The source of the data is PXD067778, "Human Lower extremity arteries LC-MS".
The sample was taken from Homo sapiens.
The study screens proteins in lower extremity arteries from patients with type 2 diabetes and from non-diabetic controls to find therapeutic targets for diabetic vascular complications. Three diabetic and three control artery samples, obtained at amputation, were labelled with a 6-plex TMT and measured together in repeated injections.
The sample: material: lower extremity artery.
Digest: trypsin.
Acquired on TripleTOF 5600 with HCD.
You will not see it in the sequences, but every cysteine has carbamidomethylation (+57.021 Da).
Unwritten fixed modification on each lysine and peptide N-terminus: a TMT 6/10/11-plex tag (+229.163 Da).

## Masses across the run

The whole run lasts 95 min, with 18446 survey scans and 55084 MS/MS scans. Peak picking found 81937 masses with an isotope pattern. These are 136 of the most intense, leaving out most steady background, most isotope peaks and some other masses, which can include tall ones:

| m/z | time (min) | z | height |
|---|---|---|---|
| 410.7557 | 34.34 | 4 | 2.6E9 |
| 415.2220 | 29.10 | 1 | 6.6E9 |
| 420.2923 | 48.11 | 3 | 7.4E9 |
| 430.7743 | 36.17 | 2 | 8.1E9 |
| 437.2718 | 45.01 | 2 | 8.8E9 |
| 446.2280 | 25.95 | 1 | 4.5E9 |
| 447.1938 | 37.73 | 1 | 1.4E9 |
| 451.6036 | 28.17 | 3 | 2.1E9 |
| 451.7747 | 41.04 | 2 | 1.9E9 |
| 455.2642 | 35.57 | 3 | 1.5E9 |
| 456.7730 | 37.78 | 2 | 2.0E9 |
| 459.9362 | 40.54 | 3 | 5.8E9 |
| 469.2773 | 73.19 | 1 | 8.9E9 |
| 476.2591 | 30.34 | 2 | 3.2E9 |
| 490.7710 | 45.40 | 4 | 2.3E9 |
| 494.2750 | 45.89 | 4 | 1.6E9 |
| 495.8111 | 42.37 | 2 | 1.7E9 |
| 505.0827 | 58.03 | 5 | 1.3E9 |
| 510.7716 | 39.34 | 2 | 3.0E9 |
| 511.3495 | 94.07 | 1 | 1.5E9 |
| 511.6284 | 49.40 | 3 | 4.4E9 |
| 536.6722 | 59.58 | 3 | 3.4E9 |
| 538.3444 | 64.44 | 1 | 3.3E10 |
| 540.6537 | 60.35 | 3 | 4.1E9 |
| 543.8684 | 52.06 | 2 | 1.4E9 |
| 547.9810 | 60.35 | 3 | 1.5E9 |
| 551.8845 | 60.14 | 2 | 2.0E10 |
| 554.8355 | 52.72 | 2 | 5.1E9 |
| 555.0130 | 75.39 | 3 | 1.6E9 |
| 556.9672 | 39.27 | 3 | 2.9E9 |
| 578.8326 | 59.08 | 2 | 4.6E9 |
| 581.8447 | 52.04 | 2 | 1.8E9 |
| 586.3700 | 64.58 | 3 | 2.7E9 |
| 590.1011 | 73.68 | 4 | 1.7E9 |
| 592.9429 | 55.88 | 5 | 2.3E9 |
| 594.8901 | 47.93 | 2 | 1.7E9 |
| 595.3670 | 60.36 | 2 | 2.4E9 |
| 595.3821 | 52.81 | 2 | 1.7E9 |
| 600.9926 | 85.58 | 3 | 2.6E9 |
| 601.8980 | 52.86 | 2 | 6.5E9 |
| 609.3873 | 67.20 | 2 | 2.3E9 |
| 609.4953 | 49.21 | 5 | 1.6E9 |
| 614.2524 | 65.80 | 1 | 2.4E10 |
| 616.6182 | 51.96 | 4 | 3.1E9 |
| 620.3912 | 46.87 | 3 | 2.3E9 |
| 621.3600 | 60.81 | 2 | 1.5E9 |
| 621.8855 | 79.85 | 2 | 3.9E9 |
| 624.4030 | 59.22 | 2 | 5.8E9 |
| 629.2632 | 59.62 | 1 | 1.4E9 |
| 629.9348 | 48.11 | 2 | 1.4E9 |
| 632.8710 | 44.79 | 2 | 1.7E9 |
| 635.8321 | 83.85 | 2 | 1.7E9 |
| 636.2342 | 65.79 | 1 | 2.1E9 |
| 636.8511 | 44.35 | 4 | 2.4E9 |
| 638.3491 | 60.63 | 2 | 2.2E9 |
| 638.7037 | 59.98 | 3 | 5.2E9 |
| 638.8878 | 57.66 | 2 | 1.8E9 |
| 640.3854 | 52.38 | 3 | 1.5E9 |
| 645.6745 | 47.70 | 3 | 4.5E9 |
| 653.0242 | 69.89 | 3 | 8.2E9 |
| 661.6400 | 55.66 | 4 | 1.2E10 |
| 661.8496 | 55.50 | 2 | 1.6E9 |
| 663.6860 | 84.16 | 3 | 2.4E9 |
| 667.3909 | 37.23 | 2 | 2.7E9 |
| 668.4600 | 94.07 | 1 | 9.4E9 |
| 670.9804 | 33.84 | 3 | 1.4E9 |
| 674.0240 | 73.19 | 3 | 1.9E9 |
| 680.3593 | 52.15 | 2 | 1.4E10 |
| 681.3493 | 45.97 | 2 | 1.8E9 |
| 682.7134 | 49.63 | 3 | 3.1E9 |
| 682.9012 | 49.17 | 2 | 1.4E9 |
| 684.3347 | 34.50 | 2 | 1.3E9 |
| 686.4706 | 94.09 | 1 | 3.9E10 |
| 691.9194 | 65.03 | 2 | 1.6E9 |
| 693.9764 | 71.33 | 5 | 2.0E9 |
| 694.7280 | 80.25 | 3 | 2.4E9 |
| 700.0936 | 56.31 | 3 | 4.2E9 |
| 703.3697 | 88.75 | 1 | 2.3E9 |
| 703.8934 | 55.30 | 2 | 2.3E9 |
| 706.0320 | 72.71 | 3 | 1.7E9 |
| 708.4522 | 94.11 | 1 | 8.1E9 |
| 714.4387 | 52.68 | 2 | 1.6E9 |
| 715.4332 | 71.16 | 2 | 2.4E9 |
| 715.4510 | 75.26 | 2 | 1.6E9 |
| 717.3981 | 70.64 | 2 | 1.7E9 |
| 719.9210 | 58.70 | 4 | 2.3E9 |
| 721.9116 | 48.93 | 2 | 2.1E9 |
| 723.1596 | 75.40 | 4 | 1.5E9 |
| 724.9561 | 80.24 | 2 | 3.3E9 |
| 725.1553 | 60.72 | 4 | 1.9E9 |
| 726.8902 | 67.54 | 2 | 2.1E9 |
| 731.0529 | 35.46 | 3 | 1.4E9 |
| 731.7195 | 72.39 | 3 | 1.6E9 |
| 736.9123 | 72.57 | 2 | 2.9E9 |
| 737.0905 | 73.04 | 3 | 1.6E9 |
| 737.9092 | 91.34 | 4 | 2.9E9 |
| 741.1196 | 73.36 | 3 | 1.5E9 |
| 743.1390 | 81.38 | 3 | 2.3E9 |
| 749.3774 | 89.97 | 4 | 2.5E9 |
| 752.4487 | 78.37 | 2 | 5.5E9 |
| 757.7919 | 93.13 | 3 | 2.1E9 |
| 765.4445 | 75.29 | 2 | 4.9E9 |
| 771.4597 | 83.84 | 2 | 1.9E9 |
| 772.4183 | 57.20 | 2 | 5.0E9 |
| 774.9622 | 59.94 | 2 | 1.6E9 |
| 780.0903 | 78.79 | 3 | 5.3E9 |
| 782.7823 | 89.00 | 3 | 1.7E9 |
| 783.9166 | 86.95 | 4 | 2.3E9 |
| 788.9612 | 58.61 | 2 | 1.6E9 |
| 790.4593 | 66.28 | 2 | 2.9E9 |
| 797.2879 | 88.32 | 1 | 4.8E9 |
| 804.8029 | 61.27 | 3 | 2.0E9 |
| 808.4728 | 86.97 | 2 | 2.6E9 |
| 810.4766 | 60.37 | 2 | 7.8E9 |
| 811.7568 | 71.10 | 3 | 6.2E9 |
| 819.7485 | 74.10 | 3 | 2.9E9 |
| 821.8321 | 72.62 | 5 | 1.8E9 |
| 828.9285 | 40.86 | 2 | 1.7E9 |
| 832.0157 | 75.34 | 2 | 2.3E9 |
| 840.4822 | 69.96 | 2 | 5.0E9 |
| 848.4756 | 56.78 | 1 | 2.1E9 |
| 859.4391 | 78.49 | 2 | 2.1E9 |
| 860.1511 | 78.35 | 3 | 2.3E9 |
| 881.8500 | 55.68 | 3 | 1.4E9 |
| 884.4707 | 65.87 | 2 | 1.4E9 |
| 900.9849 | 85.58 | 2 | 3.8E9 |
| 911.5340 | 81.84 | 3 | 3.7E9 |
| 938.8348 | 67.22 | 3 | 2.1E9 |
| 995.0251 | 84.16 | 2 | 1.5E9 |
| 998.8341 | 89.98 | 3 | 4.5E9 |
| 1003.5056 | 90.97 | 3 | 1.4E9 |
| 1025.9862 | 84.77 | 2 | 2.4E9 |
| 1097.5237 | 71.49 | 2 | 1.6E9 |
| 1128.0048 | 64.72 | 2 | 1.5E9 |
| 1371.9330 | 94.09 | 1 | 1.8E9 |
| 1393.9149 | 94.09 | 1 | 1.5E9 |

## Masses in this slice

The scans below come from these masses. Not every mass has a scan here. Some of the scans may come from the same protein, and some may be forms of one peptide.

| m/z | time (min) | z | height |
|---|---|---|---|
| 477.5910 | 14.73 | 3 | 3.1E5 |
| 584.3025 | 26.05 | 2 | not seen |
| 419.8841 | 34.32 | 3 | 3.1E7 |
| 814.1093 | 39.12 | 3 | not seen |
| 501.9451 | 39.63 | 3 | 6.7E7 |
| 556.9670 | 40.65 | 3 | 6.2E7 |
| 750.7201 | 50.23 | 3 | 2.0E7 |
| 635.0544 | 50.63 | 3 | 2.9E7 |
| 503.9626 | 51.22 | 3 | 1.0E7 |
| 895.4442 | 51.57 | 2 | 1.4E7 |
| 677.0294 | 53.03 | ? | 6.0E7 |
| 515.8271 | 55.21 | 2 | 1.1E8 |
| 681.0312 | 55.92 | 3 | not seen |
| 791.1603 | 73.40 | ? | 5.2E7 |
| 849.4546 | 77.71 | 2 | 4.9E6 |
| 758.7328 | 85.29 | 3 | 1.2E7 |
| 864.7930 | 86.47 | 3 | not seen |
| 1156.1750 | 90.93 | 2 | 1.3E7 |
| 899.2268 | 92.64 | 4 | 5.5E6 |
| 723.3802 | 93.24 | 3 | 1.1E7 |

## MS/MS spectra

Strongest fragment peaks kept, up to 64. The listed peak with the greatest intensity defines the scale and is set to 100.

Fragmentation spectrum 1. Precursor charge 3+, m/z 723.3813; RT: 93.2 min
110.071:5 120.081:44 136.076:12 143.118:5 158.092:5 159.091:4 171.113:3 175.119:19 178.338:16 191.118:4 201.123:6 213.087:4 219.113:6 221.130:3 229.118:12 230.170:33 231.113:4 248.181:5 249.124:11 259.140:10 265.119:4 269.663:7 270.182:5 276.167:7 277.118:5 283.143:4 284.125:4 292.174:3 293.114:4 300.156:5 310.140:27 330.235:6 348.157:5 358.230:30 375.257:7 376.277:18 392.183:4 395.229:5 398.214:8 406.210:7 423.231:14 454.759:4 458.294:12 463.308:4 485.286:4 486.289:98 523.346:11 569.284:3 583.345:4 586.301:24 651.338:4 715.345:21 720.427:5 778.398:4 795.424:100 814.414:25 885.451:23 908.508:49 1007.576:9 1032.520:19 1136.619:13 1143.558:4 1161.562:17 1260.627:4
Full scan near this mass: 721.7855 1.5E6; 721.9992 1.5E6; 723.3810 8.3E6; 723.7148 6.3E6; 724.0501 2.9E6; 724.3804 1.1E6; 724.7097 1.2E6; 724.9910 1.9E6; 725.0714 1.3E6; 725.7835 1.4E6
Likeliest peptide: QQPPDLVEFAVEYFTR, 0.99
Protein: cAMP-dependent protein kinase type II-alpha regulatory subunit (PRKAR2A, P13861)
Interpreted peaks: y1 +R 175.119; y2 +T 276.167; y4 +YF 586.301; y5 +E 715.345; y6 +V 814.414; y7 +A 885.451; y8 +F 1032.520; y9 +E 1161.562; y10 +V 1260.627; b1 +Q 358.230; b2 +Q 486.289; b3 +P 583.345; b5 +PD 795.424; b6 +L 908.508; b7 +V 1007.576; b8 +E 1136.619; y1-NH3 158.092; y2-NH3 259.140; y3-NH3 406.210; y9-H2O 1143.558; b5-NH3 778.398; a1 330.235; a2 458.294; int AV-CO 143.118; int AV 171.113; int FA-CO 191.118; int DL-CO 201.123; int PD 213.087; int FA 219.113; int FT-CO 221.130; int DL 229.118; int FT-H2O 231.113; int FT 249.124; int EY-CO 265.119; int EF 277.118; int EY 293.114; int AVE 300.156; int PPD 310.140; int EFA 348.157; int VEY 392.183; int PPDLVE 651.338; imm. F 120.081; imm. Y 136.076; tag ion 230.170

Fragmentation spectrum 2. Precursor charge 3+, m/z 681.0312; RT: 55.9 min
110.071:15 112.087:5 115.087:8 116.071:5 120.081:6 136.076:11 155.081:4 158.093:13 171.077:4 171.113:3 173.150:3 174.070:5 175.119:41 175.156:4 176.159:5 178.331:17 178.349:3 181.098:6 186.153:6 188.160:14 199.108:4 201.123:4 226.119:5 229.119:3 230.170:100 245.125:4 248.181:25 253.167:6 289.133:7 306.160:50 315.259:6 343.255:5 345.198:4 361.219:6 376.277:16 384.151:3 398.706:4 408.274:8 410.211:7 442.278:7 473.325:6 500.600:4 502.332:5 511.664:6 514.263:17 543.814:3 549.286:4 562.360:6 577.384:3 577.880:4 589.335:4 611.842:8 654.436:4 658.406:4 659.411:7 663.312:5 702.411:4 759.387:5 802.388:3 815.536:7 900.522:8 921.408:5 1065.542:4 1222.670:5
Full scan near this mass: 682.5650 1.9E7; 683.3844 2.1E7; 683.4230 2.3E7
Likeliest peptide: LKDYEDLREDMR, 0.90
Protein: Laminin subunit gamma-1 (LAMC1, P11047)
Interpreted peaks: y1 +R 175.119; y2 +M 306.160; y6++ 410.211; b1 +L 343.255; b3 +KD 815.536; b3++ 408.274; b6 +YED 1222.670; b6++ 611.842; y1-NH3 158.093; y2-NH3 289.133; y6-NH3 802.388; a1 315.259; int EDLR 514.263; imm. R-NH3 112.087; imm. Y 136.076; tag ion 230.170

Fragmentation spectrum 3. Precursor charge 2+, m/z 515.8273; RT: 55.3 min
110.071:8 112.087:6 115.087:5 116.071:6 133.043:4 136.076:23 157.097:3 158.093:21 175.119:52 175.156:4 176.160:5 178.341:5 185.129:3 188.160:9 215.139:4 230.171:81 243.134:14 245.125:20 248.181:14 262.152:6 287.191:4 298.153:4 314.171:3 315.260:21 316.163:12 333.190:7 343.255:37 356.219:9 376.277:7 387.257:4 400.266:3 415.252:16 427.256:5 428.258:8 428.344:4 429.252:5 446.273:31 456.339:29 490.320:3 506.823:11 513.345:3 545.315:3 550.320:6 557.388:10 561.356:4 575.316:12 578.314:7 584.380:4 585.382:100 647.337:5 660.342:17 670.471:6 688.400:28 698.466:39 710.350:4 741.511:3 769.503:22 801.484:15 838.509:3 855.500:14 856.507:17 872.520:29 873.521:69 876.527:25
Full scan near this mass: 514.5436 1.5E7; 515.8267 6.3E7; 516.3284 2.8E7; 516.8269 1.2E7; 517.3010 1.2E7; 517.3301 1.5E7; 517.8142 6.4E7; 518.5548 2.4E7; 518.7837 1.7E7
Likeliest peptide: LIEIASR, 0.99
Protein: Laminin subunit gamma-1 (LAMC1, P11047) (or a close relative)
Interpreted peaks: y1 +R 175.119; y2 +S 262.152; y3 +A 333.190; y4 +I 446.273; y5 +E 575.316; y6 +I 688.400; b1 +L 343.255; b2 +I 456.339; b3 +E 585.382; b4 +I 698.466; b5 +A 769.503; y1-NH3 158.093; y2-NH3 245.125; y3-NH3 316.163; y4-H2O 428.258; a1 315.260; a2 428.344; a3 557.388; a4 670.471; a5 741.511; precursor-H2O++ 506.823; int IA 185.129; int IE-CO 215.139; int IE 243.134; int EIA 314.171; int IEI 356.219; int IEIA 427.256; imm. R-NH3 112.087; tag ion 230.171

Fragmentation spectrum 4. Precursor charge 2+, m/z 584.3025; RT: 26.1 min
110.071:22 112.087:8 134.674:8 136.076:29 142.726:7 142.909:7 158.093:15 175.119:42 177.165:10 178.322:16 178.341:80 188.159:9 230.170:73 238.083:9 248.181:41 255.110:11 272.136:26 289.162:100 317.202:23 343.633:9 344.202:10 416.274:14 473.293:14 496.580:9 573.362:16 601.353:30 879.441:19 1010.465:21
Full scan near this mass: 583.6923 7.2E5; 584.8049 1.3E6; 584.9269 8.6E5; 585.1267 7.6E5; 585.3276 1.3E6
Likeliest peptide: SVGQYDNR, 0.99
Protein: cAMP-dependent protein kinase type II-alpha regulatory subunit (PRKAR2A, P13861)
Interpreted peaks: y1 +R 175.119; y2 +N 289.162; b1 +S 317.202; b2 +V 416.274; b3 +G 473.293; b4 +Q 601.353; b6 +YD 879.441; y1-NH3 158.093; y2-NH3 272.136; imm. R-NH3 112.087; imm. Y 136.076; tag ion 230.170

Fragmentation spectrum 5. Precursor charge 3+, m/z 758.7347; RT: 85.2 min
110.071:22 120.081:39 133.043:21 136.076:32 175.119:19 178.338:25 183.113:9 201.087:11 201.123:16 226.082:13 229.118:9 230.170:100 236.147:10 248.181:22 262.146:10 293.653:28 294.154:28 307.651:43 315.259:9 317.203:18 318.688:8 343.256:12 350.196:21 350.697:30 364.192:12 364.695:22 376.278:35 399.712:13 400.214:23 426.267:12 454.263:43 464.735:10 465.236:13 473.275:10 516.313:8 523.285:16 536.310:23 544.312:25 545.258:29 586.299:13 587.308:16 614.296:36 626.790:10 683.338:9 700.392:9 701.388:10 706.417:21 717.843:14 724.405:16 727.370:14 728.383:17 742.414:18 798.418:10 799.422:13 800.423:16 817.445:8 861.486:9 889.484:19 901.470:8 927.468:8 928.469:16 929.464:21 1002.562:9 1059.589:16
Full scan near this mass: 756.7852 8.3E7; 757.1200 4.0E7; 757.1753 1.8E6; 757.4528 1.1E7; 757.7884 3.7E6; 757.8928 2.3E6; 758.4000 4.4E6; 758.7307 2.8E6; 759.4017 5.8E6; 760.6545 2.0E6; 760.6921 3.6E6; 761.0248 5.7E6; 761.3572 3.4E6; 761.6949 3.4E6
Likeliest peptide: GWAPTFLGYSMQGLCK, 0.99
Protein: Solute carrier family 25 member 3 (SLC25A3, Q00325)
Interpreted peaks: y1 +K 376.278; y2 +C 536.310; y4 +GL 706.417; y14++ 901.470; b2 +GW 473.275; b3 +A 544.312; b5 +PT 742.414; b6 +F 889.484; b7 +L 1002.562; b8 +G 1059.589; y5-NH3 817.445; b5-H2O 724.405; a3 516.313; a6 861.486; imm. F 120.081; imm. C(cam) 133.043; imm. Y 136.076; tag ion 230.170

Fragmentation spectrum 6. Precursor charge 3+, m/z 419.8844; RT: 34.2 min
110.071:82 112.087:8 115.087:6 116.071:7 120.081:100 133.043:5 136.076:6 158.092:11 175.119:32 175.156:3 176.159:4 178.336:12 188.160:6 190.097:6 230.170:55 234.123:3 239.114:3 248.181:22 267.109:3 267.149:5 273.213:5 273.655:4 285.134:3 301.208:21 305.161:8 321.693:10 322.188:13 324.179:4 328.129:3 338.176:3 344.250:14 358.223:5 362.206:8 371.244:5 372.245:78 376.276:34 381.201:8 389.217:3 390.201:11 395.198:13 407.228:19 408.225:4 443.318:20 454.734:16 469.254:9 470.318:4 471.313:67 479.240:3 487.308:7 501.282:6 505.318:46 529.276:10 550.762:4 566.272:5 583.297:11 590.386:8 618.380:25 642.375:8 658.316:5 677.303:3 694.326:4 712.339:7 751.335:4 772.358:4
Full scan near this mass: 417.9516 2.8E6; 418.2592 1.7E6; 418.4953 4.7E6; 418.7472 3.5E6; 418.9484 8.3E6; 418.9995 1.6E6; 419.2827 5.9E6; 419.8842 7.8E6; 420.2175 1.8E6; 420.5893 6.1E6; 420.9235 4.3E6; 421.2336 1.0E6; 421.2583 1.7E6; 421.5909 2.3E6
Likeliest peptide: CRENFFR, 0.99
Protein: Laminin subunit gamma-1 (LAMC1, P11047)
Interpreted peaks: y1 +R 175.119; y2 +F 322.188; y3 +F 469.254; y4 +N 583.297; y5 +E 712.339; b1 +C 390.201; b2++ +R 273.655; b3++ +E 338.176; b4++ +N 395.198; y1-NH3 158.092; y2-NH3 305.161; y4-NH3 566.272; y5-H2O 694.326; b2-NH3 529.276; b3-NH3 658.316; b4-NH3 772.358; a1 362.206; imm. R-NH3 112.087; imm. F 120.081; imm. C(cam) 133.043; tag ion 230.170

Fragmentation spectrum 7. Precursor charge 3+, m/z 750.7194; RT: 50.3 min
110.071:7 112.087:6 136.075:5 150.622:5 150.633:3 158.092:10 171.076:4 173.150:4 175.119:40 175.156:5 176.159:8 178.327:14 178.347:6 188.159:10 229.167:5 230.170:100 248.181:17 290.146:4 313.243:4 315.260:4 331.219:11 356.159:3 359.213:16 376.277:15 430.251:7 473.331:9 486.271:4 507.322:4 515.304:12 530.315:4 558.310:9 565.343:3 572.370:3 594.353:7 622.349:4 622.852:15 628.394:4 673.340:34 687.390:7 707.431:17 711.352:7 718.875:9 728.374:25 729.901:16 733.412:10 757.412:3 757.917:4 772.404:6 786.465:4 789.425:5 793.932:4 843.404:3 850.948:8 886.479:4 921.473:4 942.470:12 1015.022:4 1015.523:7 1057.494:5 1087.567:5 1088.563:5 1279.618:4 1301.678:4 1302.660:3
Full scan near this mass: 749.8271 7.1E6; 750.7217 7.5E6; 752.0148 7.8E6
Likeliest peptide: EAQDVKDVDQNLM[+15.9949]DR, 0.99
Protein: Laminin subunit gamma-1 (LAMC1, P11047)
Interpreted peaks: y1 +R 175.119; y2 +D 290.146; y11++ 789.425; b1 +E 359.213; b2 +A 430.251; b3 +Q 558.310; b4 +D 673.340; b5 +V 772.404; b6++ +K 565.343; b7++ +D 622.852; b9++ +VD 729.901; b10++ +Q 793.932; b11++ +N 850.948; y1-NH3 158.092; y4-CH4SO 486.271; y6-CH4SO 728.374; y7-CH4SO 843.404; y8-CH4SO 942.470; y9-CH4SO 1057.494; y11-CH4SO++ 757.412; a1 331.219; a3 530.315; int DVKD 687.390; imm. R-NH3 112.087; tag ion 230.170; y11-CH4SO++ M+1 757.917

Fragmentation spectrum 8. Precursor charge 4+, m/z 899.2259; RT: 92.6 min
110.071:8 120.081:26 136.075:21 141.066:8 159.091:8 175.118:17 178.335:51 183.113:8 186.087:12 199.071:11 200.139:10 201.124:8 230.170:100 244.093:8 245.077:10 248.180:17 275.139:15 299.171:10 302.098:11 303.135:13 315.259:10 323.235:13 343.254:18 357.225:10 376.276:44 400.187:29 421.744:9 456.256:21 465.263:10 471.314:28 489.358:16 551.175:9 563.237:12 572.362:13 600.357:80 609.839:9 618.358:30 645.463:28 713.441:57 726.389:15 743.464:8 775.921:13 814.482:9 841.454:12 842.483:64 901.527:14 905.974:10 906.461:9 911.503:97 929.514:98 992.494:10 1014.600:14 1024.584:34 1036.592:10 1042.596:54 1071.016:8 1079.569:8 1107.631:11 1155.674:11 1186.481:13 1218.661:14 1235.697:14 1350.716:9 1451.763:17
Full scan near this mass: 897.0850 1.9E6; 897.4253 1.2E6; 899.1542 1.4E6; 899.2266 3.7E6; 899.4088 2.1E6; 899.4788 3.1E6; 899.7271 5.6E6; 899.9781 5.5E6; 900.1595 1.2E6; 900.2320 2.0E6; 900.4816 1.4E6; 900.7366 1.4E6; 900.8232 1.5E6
Likeliest peptide: LQELESLIANLGTGDEMVTDQAFEDRLK, 0.99
Protein: Laminin subunit gamma-1 (LAMC1, P11047)
Interpreted peaks: y1 +K 376.276; y2 +L 489.358; y3 +R 645.463; y3++ 323.235; y6 +FED 1036.592; y7 +A 1107.631; y8 +Q 1235.697; y8++ 618.358; y9 +D 1350.716; y10 +T 1451.763; y10++ 726.389; y11++ +V 775.921; y12++ +M 841.454; y13++ +E 905.974; y17++ 1071.016; b1 +L 343.254; b2 +Q 471.314; b3 +E 600.357; b4 +L 713.441; b5 +E 842.483; b6 +S 929.514; b7 +L 1042.596; b8 +I 1155.674; y4-NH3 743.464; y8-NH3 1218.661; y8-NH3++ 609.839; b6-H2O 911.503; b7-H2O 1024.584; a1 315.259; a3 572.362; a7 1014.600; int SL-H2O 183.113; int AN 186.087; int SL 201.124; int DQ 244.093; int DE 245.077; int IAN 299.171; int GDE 302.098; imm. F 120.081; tag ion 230.170

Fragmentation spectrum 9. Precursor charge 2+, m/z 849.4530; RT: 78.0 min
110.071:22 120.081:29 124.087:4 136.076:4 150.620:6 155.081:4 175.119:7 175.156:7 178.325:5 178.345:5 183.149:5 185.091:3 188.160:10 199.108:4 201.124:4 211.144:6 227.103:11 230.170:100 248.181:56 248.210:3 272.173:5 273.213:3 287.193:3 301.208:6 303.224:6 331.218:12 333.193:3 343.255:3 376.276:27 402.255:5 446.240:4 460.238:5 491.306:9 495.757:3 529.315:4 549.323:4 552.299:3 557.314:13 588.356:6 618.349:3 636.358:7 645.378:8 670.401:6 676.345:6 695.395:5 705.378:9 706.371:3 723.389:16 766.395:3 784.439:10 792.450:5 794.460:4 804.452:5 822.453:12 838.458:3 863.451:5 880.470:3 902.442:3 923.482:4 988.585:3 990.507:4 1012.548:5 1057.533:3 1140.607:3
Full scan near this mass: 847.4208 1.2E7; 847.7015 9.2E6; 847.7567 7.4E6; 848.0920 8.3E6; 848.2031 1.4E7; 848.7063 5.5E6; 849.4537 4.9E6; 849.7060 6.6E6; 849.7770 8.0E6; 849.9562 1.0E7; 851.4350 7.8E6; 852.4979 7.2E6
Likeliest peptide: none found

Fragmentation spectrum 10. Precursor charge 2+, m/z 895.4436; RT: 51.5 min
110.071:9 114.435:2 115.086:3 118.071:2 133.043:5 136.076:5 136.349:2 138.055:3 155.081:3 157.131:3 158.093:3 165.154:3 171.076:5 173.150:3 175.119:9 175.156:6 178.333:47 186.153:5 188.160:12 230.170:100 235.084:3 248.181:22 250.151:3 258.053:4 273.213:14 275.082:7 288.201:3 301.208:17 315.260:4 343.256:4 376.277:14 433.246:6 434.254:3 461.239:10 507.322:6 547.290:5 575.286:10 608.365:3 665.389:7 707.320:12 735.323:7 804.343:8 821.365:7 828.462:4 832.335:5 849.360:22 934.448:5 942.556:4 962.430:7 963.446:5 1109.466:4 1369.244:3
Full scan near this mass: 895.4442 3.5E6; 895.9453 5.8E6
Likeliest peptide: ACNCNLYGTMK, 0.99
Protein: Laminin subunit gamma-1 (LAMC1, P11047)
Interpreted peaks: y1 +K 376.277; y2 +M 507.322; y3 +T 608.365; y4 +G 665.389; y5 +Y 828.462; b1 +A 301.208; b2 +C 461.239; b3 +N 575.286; b4 +C 735.323; b5 +N 849.360; b6 +L 962.430; b5-NH3 832.335; a1 273.213; a2 433.246; a3 547.290; a4 707.320; a5 821.365; a6 934.448; imm. C(cam) 133.043; imm. Y 136.076; tag ion 230.170

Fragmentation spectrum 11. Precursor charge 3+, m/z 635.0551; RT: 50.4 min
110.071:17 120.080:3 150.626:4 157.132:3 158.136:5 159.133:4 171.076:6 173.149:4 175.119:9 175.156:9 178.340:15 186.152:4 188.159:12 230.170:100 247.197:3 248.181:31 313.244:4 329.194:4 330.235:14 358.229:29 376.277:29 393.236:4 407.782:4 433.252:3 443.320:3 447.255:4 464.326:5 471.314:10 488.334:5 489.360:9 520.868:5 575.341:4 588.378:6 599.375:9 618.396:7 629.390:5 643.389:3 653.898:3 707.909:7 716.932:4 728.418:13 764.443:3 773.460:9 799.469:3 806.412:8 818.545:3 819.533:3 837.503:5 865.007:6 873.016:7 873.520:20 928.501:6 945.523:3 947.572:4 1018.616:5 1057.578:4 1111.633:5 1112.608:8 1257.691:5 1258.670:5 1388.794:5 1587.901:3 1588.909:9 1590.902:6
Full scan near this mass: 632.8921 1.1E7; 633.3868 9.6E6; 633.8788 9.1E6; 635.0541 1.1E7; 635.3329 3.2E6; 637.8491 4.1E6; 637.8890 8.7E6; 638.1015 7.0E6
Likeliest peptide: QLQEAEKELK, 0.99
Protein: Laminin subunit gamma-1 (LAMC1, P11047)
Interpreted peaks: y1 +K 376.277; y2 +L 489.360; y3 +E 618.396; y4++ +K 488.334; y6++ +AE 588.378; y8++ +QE 716.932; y9++ +L 773.460; b1 +Q 358.229; b2 +L 471.314; b3 +Q 599.375; b4 +E 728.418; b6 +AE 928.501; b7++ +K 643.389; b8++ +E 707.909; b9++ +L 764.443; a1 330.235; a2 443.320; precursor-NH3+++ 629.390; tag ion 230.170

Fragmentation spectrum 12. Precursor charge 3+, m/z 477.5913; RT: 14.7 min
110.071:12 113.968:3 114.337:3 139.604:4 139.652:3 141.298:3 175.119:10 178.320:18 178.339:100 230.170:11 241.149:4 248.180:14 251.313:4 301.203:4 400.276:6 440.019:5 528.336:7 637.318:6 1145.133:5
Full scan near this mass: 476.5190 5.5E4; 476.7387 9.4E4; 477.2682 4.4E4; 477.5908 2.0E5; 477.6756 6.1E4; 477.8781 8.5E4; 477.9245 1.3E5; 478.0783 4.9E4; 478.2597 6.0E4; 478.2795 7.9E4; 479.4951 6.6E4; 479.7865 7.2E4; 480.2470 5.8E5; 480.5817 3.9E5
Likeliest peptide: unassigned

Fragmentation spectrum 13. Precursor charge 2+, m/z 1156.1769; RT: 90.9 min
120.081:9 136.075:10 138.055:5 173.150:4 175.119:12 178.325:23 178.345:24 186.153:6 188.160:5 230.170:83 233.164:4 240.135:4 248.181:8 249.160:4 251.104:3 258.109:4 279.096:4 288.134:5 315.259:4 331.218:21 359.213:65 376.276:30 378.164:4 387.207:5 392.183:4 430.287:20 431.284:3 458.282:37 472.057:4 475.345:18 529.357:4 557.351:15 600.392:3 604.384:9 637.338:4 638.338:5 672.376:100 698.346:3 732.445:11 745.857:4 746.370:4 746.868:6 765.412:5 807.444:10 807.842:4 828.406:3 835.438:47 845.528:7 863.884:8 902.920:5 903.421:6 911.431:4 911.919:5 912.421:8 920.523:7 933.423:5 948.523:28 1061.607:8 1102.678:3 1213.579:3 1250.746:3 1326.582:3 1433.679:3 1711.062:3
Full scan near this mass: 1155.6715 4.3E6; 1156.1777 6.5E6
Likeliest peptide: unknown

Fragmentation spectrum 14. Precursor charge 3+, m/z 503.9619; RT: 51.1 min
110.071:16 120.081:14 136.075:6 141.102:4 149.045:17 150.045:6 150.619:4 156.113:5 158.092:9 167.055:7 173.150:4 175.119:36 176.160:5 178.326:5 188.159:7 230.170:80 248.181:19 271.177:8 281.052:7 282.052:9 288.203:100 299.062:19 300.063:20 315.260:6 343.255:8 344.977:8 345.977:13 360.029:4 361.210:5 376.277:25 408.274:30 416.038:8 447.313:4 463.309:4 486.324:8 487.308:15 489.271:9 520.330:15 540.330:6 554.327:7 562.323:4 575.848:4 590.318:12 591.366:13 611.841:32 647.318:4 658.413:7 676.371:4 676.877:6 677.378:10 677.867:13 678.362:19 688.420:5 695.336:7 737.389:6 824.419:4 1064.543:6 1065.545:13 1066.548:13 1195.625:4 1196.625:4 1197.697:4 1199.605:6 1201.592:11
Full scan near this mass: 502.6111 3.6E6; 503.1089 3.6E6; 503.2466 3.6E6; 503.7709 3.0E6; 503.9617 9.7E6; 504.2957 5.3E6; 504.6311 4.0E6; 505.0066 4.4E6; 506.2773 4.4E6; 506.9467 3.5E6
Compared with scan 2, this peptide measures about 531.21 Da lighter. Recurring here: that scan's b1, b3++, b6++ and y1.
Likeliest peptide: LKDYEDLR, 0.99
Protein: Laminin subunit gamma-1 (LAMC1, P11047)
Interpreted peaks: y1 +R 175.119; y2 +L 288.203; y5 +YED 695.336; b1 +L 343.255; b3++ +KD 408.274; b5++ +YE 554.327; b6++ +D 611.841; y1-NH3 158.092; y2-NH3 271.177; a1 315.260; imm. Y 136.075; tag ion 230.170

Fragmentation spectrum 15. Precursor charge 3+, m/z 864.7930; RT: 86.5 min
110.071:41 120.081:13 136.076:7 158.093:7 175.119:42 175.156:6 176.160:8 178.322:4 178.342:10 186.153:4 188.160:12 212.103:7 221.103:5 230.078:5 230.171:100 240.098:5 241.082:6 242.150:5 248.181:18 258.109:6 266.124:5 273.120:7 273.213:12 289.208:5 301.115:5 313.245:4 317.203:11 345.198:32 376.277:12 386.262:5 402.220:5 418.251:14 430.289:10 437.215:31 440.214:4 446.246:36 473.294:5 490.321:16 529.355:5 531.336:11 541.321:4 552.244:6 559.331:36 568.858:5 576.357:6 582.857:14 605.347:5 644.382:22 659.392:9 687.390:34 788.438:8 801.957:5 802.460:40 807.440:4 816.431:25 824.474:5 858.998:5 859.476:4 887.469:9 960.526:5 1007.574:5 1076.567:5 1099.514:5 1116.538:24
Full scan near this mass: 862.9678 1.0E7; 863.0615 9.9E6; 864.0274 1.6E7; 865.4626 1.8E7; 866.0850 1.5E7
Likeliest peptide: DTLQEANDILNNLKDFDR, 0.99
Protein: Laminin subunit gamma-1 (LAMC1, P11047)
Interpreted peaks: y1 +R 175.119; y3 +FD 437.215; y4 +D 552.244; b1 +D 345.198; b2 +T 446.246; b3 +L 559.331; b4 +Q 687.390; b5 +E 816.431; b6 +A 887.469; b8 +ND 1116.538; y1-NH3 158.093; y2-NH3 273.120; b3-H2O 541.321; b8-NH3 1099.514; a1 317.203; a2 418.251; a3 531.336; a4 659.392; a5 788.438; a6 859.476; int ND 230.078; int QE-H2O 240.098; int LQ 242.150; int QE 258.109; int AND 301.115; int KD 473.294; imm. F 120.081; tag ion 230.171

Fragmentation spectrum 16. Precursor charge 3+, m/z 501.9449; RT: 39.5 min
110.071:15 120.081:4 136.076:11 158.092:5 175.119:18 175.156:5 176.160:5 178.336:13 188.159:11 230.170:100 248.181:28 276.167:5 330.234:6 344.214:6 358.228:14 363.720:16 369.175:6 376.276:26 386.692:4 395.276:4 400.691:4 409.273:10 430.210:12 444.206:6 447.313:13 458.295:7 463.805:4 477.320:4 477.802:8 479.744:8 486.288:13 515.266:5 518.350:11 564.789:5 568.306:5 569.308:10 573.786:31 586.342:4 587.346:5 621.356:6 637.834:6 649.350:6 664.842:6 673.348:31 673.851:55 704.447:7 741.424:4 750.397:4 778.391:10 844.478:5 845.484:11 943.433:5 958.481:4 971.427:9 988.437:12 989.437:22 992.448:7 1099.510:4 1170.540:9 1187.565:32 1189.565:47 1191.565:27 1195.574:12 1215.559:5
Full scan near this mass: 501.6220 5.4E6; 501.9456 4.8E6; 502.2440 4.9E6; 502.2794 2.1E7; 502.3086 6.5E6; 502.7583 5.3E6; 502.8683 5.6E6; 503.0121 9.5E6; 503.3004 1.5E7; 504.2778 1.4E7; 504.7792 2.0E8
Likeliest peptide: unidentified

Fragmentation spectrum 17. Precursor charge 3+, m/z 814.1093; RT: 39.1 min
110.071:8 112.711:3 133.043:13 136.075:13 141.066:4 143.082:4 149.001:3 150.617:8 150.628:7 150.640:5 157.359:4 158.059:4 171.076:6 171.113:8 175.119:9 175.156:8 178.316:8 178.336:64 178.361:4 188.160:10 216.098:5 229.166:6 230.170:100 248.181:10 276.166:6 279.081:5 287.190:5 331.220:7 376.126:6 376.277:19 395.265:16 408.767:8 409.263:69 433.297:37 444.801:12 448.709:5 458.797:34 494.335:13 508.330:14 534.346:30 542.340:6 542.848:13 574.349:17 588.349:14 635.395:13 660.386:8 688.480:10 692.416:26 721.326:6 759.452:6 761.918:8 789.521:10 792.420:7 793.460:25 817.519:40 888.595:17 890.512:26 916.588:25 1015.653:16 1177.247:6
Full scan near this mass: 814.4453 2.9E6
Likeliest peptide: TKEVVCTNCPTGTTGK, 0.99
Protein: Laminin subunit gamma-1 (LAMC1, P11047)
Interpreted peaks: y1 +K 376.277; y2 +G 433.297; y3 +T 534.346; y4 +T 635.395; y5 +G 692.416; y6 +T 793.460; y7 +P 890.512; b1 +T 331.220; b2 +K 688.480; b3 +E 817.519; b3++ 409.263; b4 +V 916.588; b4++ 458.797; b5 +V 1015.653; b5++ 508.330; b6++ +C 588.349; a3 789.521; a4 888.595; int TN 216.098; int CTN 376.126; imm. C(cam) 133.043; tag ion 230.170

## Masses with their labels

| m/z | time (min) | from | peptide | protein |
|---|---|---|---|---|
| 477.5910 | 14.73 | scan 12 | not assigned | - |
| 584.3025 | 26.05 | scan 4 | SVGQYDNR | PRKAR2A |
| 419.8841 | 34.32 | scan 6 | CRENFFR | LAMC1 |
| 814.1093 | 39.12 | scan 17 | TKEVVCTNCPTGTTGK | LAMC1 |
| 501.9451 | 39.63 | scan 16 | not assigned | - |
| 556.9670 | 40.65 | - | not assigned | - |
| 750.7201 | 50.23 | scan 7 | EAQDVKDVDQNLM[+15.9949]DR | LAMC1 |
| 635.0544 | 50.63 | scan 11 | QLQEAEKELK | LAMC1 |
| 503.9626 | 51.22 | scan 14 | LKDYEDLR | LAMC1 |
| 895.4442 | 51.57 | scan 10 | ACNCNLYGTMK | LAMC1 |
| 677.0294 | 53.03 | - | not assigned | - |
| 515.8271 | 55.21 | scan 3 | LIEIASR | LAMC1 (or a close relative) |
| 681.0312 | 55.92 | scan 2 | LKDYEDLREDMR | LAMC1 |
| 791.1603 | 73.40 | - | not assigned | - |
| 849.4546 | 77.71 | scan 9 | not assigned | - |
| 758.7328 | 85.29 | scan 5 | GWAPTFLGYSMQGLCK | SLC25A3 |
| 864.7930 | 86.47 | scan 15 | DTLQEANDILNNLKDFDR | LAMC1 |
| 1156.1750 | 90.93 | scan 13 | not assigned | - |
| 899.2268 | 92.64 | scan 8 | LQELESLIANLGTGDEMVTDQAFEDRLK | LAMC1 |
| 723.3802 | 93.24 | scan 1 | QQPPDLVEFAVEYFTR | PRKAR2A |

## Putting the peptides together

- Scans 1 and 4: 2 peptides of cAMP-dependent protein kinase type II-alpha regulatory subunit (PRKAR2A, P13861). These scans cover residues 24-39 and 196-203 of its 404 residues.
- Scans 2, 3, 6, 7, 8, 10, 11, 14, 15 and 17: 10 peptides of Laminin subunit gamma-1 (LAMC1, P11047). These scans cover residues 382-388, 787-802, 883-893, 1049-1076, 1088-1102, 1144-1150, 1304-1315, 1358-1375 and 1467-1476 of its 1609 residues. 1 of the peptides could also come from a close relative.